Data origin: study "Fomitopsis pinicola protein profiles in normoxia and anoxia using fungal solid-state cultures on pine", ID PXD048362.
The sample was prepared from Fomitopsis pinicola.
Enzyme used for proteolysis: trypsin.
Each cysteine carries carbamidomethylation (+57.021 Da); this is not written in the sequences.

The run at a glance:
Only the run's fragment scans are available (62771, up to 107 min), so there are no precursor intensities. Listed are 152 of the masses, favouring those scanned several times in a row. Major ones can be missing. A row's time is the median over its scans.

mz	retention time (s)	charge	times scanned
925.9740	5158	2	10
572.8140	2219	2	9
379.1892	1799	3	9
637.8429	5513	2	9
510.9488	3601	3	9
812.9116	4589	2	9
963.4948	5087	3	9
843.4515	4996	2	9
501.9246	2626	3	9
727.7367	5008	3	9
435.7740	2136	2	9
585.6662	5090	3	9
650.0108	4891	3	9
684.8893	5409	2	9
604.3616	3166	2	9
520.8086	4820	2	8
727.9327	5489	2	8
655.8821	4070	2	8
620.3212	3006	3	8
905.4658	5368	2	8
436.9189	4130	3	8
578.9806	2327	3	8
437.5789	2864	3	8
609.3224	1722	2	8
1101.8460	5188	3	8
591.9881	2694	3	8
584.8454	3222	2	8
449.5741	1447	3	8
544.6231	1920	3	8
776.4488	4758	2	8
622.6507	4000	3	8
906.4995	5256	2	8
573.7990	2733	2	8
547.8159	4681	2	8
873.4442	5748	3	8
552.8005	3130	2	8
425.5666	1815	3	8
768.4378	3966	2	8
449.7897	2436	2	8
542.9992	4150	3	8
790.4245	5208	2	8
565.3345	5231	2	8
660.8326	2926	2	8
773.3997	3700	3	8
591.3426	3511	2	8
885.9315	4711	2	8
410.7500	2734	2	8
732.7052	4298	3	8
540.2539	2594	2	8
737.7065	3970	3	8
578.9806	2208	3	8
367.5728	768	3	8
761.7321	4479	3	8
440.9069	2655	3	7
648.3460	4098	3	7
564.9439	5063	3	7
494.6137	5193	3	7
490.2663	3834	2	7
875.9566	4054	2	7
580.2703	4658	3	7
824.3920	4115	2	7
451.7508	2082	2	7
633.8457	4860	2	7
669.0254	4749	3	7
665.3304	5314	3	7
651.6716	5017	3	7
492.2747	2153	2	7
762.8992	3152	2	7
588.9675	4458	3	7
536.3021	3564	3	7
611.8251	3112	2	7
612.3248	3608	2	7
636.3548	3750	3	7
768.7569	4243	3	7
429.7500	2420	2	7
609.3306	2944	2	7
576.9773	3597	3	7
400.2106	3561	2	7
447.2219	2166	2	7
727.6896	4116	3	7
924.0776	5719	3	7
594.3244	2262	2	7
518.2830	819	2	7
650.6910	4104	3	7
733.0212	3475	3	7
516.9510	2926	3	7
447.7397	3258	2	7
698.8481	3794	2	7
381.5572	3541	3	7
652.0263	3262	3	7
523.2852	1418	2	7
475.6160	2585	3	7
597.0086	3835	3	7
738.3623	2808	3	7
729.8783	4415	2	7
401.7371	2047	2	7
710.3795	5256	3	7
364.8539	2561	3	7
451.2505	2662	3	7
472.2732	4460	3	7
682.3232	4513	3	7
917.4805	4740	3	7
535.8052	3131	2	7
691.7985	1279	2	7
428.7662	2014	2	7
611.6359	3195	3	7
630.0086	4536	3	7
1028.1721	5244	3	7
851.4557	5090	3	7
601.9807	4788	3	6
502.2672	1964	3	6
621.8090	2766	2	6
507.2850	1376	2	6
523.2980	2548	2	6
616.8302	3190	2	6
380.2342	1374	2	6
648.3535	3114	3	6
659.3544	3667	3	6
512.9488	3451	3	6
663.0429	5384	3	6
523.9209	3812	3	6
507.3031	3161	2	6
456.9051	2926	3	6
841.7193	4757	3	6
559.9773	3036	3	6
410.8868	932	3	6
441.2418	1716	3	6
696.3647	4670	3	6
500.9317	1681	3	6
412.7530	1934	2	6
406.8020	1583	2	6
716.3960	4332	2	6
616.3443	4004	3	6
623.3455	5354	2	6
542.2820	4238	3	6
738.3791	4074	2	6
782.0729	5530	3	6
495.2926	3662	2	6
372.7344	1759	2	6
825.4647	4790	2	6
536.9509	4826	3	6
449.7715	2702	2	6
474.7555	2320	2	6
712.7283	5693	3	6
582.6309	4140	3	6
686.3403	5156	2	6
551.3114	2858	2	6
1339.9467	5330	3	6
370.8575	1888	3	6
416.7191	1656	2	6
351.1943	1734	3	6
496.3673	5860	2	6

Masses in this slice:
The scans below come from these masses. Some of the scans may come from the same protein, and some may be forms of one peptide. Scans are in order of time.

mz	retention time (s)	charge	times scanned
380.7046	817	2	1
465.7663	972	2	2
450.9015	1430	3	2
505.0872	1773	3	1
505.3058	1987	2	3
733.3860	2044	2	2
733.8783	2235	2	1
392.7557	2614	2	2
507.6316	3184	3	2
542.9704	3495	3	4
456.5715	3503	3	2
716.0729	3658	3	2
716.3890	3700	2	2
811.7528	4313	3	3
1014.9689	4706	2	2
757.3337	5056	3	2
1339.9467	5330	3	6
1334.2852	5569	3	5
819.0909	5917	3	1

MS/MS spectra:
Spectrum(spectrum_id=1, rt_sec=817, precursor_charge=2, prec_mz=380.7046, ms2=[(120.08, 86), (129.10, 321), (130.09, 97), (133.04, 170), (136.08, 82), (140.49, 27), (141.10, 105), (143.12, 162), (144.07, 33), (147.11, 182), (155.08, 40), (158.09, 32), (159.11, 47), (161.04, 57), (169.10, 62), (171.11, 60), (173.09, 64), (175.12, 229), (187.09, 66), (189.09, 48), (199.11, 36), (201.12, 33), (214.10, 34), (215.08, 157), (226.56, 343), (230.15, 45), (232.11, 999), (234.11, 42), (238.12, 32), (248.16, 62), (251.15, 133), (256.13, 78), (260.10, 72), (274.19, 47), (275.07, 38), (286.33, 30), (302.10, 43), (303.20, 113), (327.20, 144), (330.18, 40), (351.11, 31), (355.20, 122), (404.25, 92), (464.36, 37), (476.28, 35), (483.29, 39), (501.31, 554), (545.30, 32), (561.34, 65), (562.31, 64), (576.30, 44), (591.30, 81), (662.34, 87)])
Interpreted peaks: {"147.11": "y1 +K", "303.20": "y3 +GV", "404.25": "y4 +T", "501.31": "y5 +P", "251.15": "y5^2+", "260.10": "b2 +CV", "129.10": "y1-H2O", "130.09": "y1-NH3", "483.29": "y5-H2O", "133.04": "a1", "232.11": "a2", "171.11": "int. PT-CO", "199.11": "int. PT", "238.12": "int. PTG-H2O", "256.13": "int. PTG", "355.20": "int. VPTG"}
Match: CVPTGVK [good, 95%]

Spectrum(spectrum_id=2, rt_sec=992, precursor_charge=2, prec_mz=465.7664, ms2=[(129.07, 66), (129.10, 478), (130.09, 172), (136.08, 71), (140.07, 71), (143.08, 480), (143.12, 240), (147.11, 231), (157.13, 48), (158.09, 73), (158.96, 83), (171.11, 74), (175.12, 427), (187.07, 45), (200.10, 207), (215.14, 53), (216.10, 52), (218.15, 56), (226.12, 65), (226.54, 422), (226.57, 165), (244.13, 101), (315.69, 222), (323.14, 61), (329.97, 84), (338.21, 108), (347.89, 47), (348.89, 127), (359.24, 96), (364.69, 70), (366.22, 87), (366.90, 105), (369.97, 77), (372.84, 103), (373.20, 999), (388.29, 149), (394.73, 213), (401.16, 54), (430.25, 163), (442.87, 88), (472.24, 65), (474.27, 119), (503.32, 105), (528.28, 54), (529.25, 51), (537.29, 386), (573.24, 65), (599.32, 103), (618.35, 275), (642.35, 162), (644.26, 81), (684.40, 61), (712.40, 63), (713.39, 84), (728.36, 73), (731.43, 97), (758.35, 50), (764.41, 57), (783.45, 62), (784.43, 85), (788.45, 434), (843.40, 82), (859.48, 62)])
Interpreted peaks: {"147.11": "y1 +K", "388.29": "y3 +KI", "503.32": "y4 +D", "618.35": "y5 +D", "731.43": "y6 +L", "366.22": "y6^2+", "788.45": "y7 +G", "394.73": "y7^2+", "859.48": "y8 +A", "430.25": "y8^2+", "143.08": "b2 +AA", "200.10": "b3 +G", "784.43": "b8", "129.10": "y1-H2O", "130.09": "y1-NH3", "472.24": "int. LDDK"}
Match: AAGLDDKIK [firm, 99%]

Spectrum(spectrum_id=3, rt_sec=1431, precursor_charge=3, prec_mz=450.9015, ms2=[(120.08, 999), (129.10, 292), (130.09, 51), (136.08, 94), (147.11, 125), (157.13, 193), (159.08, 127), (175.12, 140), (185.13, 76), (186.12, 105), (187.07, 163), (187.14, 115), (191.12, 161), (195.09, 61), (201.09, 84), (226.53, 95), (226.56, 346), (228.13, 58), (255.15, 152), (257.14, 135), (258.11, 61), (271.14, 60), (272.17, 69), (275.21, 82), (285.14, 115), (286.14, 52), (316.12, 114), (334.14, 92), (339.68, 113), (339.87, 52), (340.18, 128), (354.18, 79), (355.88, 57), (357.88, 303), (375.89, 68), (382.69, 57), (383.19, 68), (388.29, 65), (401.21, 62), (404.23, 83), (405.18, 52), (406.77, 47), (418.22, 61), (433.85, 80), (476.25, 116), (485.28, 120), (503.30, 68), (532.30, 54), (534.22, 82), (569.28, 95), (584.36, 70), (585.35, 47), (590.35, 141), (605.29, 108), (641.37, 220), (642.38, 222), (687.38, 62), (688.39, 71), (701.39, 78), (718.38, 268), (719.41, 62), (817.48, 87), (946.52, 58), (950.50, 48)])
Interpreted peaks: nothing assigned
Match: unidentified

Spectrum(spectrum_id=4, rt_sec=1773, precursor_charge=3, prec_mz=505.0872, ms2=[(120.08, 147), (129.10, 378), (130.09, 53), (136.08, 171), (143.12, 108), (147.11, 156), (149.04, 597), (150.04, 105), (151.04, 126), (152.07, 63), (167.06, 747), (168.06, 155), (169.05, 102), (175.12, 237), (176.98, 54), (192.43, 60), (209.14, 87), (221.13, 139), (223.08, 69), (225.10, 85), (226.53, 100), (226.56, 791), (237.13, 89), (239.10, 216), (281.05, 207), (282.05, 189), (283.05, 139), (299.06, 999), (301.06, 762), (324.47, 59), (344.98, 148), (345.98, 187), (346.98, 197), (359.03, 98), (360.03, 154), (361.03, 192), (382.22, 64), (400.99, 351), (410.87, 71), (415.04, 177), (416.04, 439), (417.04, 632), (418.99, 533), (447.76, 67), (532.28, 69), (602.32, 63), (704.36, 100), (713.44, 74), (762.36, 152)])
Interpreted peaks: nothing assigned
Match: none found

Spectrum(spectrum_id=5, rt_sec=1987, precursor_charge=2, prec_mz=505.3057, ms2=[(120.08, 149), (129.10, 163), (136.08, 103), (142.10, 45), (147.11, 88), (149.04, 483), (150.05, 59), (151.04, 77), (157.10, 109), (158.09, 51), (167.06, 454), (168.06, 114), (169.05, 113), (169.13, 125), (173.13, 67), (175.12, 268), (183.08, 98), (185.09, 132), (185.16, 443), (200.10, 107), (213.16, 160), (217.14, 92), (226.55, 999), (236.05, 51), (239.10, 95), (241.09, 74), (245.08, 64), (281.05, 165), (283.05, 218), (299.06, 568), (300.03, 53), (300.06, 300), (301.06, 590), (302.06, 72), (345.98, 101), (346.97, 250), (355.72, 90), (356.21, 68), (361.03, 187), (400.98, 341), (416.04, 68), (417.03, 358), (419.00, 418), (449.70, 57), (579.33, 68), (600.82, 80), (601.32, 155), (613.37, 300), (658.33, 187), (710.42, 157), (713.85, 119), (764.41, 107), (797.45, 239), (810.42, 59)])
Interpreted peaks: {"147.11": "y1 +K", "613.37": "y6", "710.42": "y7 +P", "355.72": "y7^2+", "797.45": "y8 +S", "213.16": "b2 +LV", "129.10": "y1-H2O", "185.16": "a2"}
Match: LVSPPGIQAK [good, 90%]

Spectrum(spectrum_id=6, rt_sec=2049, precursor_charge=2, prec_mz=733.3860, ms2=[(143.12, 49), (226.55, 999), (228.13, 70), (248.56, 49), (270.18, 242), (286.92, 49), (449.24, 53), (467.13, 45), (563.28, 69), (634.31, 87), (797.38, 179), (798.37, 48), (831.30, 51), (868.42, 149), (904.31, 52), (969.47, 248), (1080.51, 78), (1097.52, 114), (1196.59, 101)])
Interpreted peaks: {"449.24": "y5", "563.28": "y6 +N", "797.38": "y8 +YA", "868.42": "y9 +A", "969.47": "y10 +T", "1097.52": "y11 +Q", "1196.59": "y12 +V", "270.18": "b3 +VGI", "1080.51": "y11-NH3", "228.13": "int. VQ"}
Match: VGIVQTAYANGGSTK [firm, 99%]

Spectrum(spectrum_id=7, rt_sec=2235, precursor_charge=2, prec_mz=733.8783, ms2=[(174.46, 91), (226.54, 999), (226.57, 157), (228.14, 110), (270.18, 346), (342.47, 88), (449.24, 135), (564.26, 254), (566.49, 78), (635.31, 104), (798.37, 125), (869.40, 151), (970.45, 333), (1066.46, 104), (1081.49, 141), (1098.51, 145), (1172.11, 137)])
Against scan 6, this peptide measures about 0.98 Da heavier. Recurring here: scan 6's b3 and y5. Shifted by that mass: that scan's y6 to 564.26, y8 to 798.37, y9 to 869.40, y10 to 970.45, y11 to 1098.51.
Interpreted peaks: {"449.24": "y5", "564.26": "y6 +N[Deamidated]", "635.31": "y7 +A", "798.37": "y8 +Y", "869.40": "y9 +A", "970.45": "y10 +T", "1098.51": "y11 +Q", "270.18": "b3 +VGI", "1081.49": "y11-NH3"}
Match: VGIVQTAYAN[Deamidated]GGSTK [firm, 99%]

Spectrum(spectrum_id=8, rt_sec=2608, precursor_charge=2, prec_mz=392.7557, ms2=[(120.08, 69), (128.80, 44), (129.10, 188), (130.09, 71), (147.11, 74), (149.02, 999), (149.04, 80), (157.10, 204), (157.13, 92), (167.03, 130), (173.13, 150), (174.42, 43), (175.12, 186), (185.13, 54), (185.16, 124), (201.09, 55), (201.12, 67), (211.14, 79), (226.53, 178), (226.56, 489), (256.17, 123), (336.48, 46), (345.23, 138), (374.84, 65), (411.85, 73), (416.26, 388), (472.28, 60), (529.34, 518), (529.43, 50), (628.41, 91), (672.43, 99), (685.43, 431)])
Interpreted peaks: {"175.12": "y1 +R", "345.23": "y3 +GL", "416.26": "y4 +A", "529.34": "y5 +L", "628.41": "y6 +V", "685.43": "y7 +G", "157.10": "b2 +VG", "256.17": "b3 +V", "129.10": "a2", "157.13": "int. LA-CO", "185.13": "int. LA"}
Match: VGVLAGLR [firm, 99%]

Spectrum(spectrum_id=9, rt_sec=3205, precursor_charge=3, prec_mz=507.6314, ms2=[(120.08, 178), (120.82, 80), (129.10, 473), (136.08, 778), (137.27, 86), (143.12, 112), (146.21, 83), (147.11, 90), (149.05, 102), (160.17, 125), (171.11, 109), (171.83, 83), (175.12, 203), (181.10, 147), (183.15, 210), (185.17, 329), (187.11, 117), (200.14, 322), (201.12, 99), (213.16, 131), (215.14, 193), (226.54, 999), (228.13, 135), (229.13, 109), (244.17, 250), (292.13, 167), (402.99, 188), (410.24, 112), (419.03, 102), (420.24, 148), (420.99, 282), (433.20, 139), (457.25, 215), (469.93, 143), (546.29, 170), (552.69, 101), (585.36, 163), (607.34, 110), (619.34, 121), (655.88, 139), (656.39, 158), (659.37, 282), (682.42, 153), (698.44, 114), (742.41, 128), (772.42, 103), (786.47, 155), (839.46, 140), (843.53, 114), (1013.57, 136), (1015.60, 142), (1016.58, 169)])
Interpreted peaks: {"175.12": "y1 +R", "457.25": "y4 +PGQ", "229.13": "y4^2+", "698.44": "y6 +LK", "1013.57": "y9 +SEV", "655.88": "y12^2+ +PSL", "183.15": "a2"}
Match: LPPSLSEVLKPGQR [good, 90%]

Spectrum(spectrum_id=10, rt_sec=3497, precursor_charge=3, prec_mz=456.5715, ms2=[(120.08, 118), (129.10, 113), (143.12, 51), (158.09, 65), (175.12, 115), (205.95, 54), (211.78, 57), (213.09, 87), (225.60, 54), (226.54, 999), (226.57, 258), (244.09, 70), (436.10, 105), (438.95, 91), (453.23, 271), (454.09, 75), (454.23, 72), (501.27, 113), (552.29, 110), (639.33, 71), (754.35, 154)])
Interpreted peaks: {"175.12": "y1 +R", "453.23": "y3 +MF", "552.29": "y4 +V", "639.33": "y5 +S", "754.35": "y6 +D", "501.27": "b5", "158.09": "y1-NH3", "120.08": "immonium F"}
Match: TKGDVLDSVMFR [firm, 99%]

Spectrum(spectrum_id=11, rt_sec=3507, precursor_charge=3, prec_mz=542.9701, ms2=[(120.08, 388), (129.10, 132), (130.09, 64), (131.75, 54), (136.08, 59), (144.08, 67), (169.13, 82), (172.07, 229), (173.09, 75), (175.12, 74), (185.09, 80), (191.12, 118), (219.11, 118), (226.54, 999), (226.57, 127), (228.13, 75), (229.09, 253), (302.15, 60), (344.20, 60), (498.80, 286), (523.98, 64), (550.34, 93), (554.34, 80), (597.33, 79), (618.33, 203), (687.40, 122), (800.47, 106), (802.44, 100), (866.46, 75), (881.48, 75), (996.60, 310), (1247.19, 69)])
Interpreted peaks: {"175.12": "y1 +R", "550.34": "y4 +YLV", "687.40": "y5 +H", "344.20": "y5^2+", "800.47": "y6 +L", "996.60": "y8 +PV", "498.80": "y8^2+", "172.07": "b2 +NG", "229.09": "b3 +G", "144.08": "a2", "136.08": "immonium Y"}
Match: NGGVTTTPVLHYLVR [firm, 99%]

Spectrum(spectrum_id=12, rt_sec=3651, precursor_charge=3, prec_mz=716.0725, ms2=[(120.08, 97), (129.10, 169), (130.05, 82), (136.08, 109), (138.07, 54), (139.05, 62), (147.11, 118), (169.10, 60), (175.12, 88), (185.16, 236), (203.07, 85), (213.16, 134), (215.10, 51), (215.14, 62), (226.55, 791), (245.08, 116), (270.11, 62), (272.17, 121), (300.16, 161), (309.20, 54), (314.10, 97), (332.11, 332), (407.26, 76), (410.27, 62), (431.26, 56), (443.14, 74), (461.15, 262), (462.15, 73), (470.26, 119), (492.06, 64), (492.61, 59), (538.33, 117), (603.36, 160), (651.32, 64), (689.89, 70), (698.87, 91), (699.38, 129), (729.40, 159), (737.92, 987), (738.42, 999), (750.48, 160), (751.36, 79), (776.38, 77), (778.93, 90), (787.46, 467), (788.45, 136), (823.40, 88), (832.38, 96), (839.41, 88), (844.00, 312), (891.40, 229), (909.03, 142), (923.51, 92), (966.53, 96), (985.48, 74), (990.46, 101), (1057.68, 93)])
Interpreted peaks: {"147.11": "y1 +K", "431.26": "y5", "776.38": "y8 +CAN", "891.40": "y9 +D", "990.46": "y10 +V", "698.87": "y14^2+", "213.16": "b2 +LV", "750.48": "b8", "1057.68": "b11 +PPL", "129.10": "y1-H2O", "300.16": "y7-NH3^2+", "923.51": "y19-NH3^2+", "185.16": "a2", "699.38": "y14^2+ isotope"}
Match: LVAGKPAIPPLVVDCANGVGAK [good, 90%]

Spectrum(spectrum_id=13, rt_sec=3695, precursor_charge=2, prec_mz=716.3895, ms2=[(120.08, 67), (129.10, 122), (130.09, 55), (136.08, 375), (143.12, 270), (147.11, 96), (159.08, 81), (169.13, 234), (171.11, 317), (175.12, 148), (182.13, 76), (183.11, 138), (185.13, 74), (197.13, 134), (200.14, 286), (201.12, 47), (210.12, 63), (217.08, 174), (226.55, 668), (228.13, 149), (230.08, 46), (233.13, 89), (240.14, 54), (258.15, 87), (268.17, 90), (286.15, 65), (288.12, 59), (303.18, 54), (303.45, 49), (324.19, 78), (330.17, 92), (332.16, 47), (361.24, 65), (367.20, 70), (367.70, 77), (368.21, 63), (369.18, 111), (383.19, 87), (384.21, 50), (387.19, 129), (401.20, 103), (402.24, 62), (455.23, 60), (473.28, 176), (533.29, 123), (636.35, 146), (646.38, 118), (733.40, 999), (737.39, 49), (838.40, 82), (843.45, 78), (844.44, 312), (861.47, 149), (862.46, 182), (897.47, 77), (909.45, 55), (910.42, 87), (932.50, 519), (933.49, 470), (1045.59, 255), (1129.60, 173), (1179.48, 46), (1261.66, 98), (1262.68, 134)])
Interpreted peaks: {"147.11": "y1 +K", "361.24": "y3 +TL", "533.29": "y5 +GD", "646.38": "y6 +L", "733.40": "y7 +S", "861.47": "y8 +Q", "932.50": "y9 +A", "1045.59": "y10 +L", "1261.66": "y12 +SE", "171.11": "b2 +VA", "258.15": "b3 +S", "387.19": "b4 +E", "129.10": "y1-H2O", "130.09": "y1-NH3", "844.44": "y8-NH3", "240.14": "b3-H2O", "369.18": "b4-H2O", "143.12": "a2", "159.08": "int. AS", "183.11": "int. SL-H2O", "185.13": "int. LA", "201.12": "int. SL", "217.08": "int. SE", "288.12": "int. ASE", "330.17": "int. SEL", "401.20": "int. ASEL", "1262.68": "y12 isotope"}
Match: VASELAQSLGDTLK [firm, 99%]

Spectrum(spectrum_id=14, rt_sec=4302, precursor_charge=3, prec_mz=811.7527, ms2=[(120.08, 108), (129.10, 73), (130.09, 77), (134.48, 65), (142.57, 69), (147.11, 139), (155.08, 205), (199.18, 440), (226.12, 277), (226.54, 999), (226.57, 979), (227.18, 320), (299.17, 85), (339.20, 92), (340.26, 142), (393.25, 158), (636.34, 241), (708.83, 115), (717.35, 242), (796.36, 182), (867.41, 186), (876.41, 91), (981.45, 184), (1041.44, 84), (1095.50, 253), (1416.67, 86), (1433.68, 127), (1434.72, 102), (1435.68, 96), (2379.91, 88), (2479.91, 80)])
Interpreted peaks: {"147.11": "y1 +K", "393.25": "y3 +FV", "636.34": "y6 +GAD", "796.36": "y7 +C", "867.41": "y8 +A", "981.45": "y9 +N", "1095.50": "y10 +N", "1433.68": "y14", "717.35": "y14^2+", "227.18": "b2 +LI", "340.26": "b3 +L", "129.10": "y1-H2O", "130.09": "y1-NH3", "1416.67": "y14-NH3", "708.83": "y14-NH3^2+", "199.18": "a2", "155.08": "int. PG", "226.12": "int. PGA", "299.17": "int. LAN", "339.20": "int. PGAL", "120.08": "immonium F"}
Match: LILANTATTTPGALNNACGADFVK [good, 90%]

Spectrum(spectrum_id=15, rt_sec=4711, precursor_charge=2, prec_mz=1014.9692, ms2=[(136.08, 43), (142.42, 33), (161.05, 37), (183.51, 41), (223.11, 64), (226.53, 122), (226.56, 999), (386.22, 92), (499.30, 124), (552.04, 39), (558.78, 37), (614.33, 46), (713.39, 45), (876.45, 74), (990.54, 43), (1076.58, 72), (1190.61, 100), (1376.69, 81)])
Interpreted peaks: {"386.22": "y3 +PNR", "499.30": "y4 +L", "614.33": "y5 +D", "713.39": "y6 +V", "876.45": "y7 +Y", "1076.58": "y9 +SL", "1190.61": "y10 +N", "1376.69": "y11 +W", "223.11": "a2", "136.08": "immonium Y"}
Match: SYSGEEWNSLYVDLPNR [firm, 99%]

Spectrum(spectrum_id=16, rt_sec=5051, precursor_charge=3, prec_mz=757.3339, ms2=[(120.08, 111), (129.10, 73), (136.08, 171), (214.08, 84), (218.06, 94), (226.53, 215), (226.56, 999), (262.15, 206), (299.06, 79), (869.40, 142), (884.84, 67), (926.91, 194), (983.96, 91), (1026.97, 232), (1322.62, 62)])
Interpreted peaks: {"262.15": "y2 +SR", "869.40": "y14^2+", "926.91": "y15^2+ +D", "1026.97": "y17^2+ +SL", "218.06": "b2 +GC", "136.08": "immonium Y"}
Match: GCSLDGDADRLMYYYLDSR [tentative, 60%]

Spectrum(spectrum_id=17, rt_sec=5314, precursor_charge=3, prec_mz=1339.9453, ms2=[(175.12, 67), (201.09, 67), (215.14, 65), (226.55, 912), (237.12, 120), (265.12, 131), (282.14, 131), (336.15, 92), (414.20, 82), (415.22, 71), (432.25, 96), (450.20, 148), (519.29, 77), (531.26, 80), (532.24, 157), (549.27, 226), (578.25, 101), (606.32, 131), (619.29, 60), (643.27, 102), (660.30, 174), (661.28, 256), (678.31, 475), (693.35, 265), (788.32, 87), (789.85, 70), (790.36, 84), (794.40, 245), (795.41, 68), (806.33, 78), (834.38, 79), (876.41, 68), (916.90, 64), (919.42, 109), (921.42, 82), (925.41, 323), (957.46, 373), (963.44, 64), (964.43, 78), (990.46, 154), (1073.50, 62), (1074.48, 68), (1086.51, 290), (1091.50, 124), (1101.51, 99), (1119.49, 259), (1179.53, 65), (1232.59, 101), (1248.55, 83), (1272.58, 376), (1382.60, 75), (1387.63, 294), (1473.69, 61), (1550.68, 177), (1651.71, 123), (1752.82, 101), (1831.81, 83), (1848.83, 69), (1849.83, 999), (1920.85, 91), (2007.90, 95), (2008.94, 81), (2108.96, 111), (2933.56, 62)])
Interpreted peaks: {"175.12": "y1 +R", "432.25": "y4 +SGL", "519.29": "y5 +S", "606.32": "y6 +S", "693.35": "y7 +S", "794.40": "y8 +T", "957.46": "y9 +Y", "1086.51": "y10 +E", "1272.58": "y11 +W", "1387.63": "y12 +N[Deamidated]", "1550.68": "y13 +Y", "1651.71": "y14 +T", "1849.83": "y16 +PT", "925.41": "y16^2+", "1920.85": "y17 +A", "2007.90": "y18 +S", "2108.96": "y19 +T", "265.12": "b2 +TY", "336.15": "b3 +A", "450.20": "b4 +N", "549.27": "b5 +V", "678.31": "b6 +E", "876.41": "b8 +PT", "963.44": "b9 +S", "1091.50": "b11 +GA", "1382.60": "b14 +SGM[Oxidation]", "415.22": "y4-NH3", "1831.81": "y16-H2O", "916.90": "y16-NH3^2+", "531.26": "b5-H2O", "532.24": "b5-NH3", "660.30": "b6-H2O", "661.28": "b6-NH3", "1073.50": "b11-H2O", "1074.48": "b11-NH3", "237.12": "a2", "201.09": "int. AE", "414.20": "int. ANVE"}
Match: TYANVEPTSGASGM[Oxidation]TLAEITSAPTTYN[Deamidated]WEYTSSSSGLR [firm, 99%]

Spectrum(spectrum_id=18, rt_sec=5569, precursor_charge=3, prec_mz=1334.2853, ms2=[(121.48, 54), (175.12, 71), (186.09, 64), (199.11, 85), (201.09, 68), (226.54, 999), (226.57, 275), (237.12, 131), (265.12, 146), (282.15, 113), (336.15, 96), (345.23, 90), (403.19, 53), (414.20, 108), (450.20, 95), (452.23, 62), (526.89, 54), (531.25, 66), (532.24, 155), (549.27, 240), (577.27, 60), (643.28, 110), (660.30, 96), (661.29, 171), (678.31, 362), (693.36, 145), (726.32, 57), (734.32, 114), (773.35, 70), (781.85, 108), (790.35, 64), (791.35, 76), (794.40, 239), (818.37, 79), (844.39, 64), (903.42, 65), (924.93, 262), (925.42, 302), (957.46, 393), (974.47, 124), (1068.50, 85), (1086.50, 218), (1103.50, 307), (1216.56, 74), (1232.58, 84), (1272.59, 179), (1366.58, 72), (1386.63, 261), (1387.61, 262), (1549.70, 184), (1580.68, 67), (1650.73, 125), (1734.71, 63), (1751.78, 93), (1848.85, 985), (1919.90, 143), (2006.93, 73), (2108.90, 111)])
Against scan 17, this peptide measures about 16.98 Da lighter. Shared peaks include that scan's b5, b6, y1, y7, y8, y9, y10 and y11.
Interpreted peaks: {"175.12": "y1 +R", "345.23": "y3 +GL", "693.36": "y7", "794.40": "y8 +T", "957.46": "y9 +Y", "1086.50": "y10 +E", "1272.59": "y11 +W", "1386.63": "y12 +N", "1549.70": "y13 +Y", "1650.73": "y14 +T", "1751.78": "y15 +T", "1848.85": "y16 +P", "924.93": "y16^2+", "1919.90": "y17 +A", "2006.93": "y18 +S", "265.12": "b2 +TY", "336.15": "b3 +A", "450.20": "b4 +N", "549.27": "b5 +V", "678.31": "b6 +E", "1366.58": "b14", "1068.50": "y10-H2O", "531.25": "b5-H2O", "532.24": "b5-NH3", "660.30": "b6-H2O", "661.29": "b6-NH3", "237.12": "a2", "186.09": "int. AN", "199.11": "int. PT", "201.09": "int. AE", "577.27": "int. PTTYN"}
Match: TYANVEPTSGASGMTLAEITSAPTTYNWEYTSSSSGLR [firm, 99%]

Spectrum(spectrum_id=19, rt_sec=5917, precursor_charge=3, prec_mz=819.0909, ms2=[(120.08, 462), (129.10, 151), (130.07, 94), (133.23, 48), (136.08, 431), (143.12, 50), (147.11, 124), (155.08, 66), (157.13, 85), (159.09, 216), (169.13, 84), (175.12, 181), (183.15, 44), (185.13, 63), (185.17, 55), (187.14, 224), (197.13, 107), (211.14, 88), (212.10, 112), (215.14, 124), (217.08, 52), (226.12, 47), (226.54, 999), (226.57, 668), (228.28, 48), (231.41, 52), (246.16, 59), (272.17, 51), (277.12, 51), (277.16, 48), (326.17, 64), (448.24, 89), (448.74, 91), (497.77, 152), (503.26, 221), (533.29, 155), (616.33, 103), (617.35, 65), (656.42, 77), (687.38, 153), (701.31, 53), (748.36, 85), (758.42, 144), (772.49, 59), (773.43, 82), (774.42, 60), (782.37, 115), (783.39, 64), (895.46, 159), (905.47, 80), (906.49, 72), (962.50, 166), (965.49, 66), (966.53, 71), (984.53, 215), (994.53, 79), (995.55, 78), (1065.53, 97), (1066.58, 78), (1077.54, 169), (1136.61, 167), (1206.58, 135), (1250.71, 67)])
Interpreted peaks: {"175.12": "y1 +R", "246.16": "y2 +A", "503.26": "y5 +GAE", "616.33": "y6 +I", "687.38": "y7 +A", "758.42": "y8 +A", "962.50": "y10 +GF", "1077.54": "y11 +D", "1206.58": "y12 +E", "217.08": "b2 +DT", "782.37": "b8", "895.46": "b9 +L", "448.24": "b9^2+", "994.53": "b10 +V", "497.77": "b10^2+", "533.29": "b11^2+ +A", "1136.61": "b12 +A", "984.53": "y21-H2O^2+", "226.12": "int. GPA", "120.08": "immonium F"}
Match: DTRPSGPALVAALEDGFAAIGAEAR [firm, 99%]

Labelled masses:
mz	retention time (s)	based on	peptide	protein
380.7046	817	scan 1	CVPTGVK	Phosphoacetylglucosamine mutase (S8EFM0)
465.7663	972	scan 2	AAGLDDKIK	Phosphoacetylglucosamine mutase (S8EFM0)
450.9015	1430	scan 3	not assigned	-
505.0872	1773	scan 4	not assigned	-
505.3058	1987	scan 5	LVSPPGIQAK	Phosphoacetylglucosamine mutase (S8EFM0)
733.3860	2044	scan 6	VGIVQTAYANGGSTK	Phosphoacetylglucosamine mutase (S8EFM0)
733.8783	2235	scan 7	VGIVQTAYAN[Deamidated]GGSTK	Phosphoacetylglucosamine mutase (S8EFM0)
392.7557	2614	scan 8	VGVLAGLR	Phosphoacetylglucosamine mutase (S8EFM0)
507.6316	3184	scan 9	LPPSLSEVLKPGQR	Phosphoacetylglucosamine mutase (S8EFM0)
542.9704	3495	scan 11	NGGVTTTPVLHYLVR	Phosphoacetylglucosamine mutase (S8EFM0)
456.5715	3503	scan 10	TKGDVLDSVMFR	Phosphoacetylglucosamine mutase (S8EFM0)
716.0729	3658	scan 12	LVAGKPAIPPLVVDCANGVGAK	Phosphoacetylglucosamine mutase (S8EFM0)
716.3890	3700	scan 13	VASELAQSLGDTLK	Phosphoacetylglucosamine mutase (S8EFM0)
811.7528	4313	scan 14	LILANTATTTPGALNNACGADFVK	Phosphoacetylglucosamine mutase (S8EFM0)
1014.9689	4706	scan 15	SYSGEEWNSLYVDLPNR	Phosphoacetylglucosamine mutase (S8EFM0)
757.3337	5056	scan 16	GCSLDGDADRLMYYYLDSR (uncertain)	Phosphoacetylglucosamine mutase (S8EFM0), if the peptide is right
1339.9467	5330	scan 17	TYANVEPTSGASGM[Oxidation]TLAEITSAPTTYN[Deamidated]WEYTSSSSGLR	Glycoside hydrolase family 12 protein (S8DMD1)
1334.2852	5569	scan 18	TYANVEPTSGASGMTLAEITSAPTTYNWEYTSSSSGLR	Glycoside hydrolase family 12 protein (S8DMD1)
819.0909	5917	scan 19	DTRPSGPALVAALEDGFAAIGAEAR	Phosphoacetylglucosamine mutase (S8EFM0)

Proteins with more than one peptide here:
- Scans 1, 2, 5, 6, 7, 8, 9, 10, 11, 12, 13, 14, 15 and 19: 13 peptides of Phosphoacetylglucosamine mutase (FOMPIDRAFT_1141107, S8EFM0, Fomitopsis schrenkii). These scans cover residues 33-52, 133-172, 202-261, 266-279, 323-346, 356-362, 441-457 and 478-487 of its 550 residues. Scan 16 may belong here too.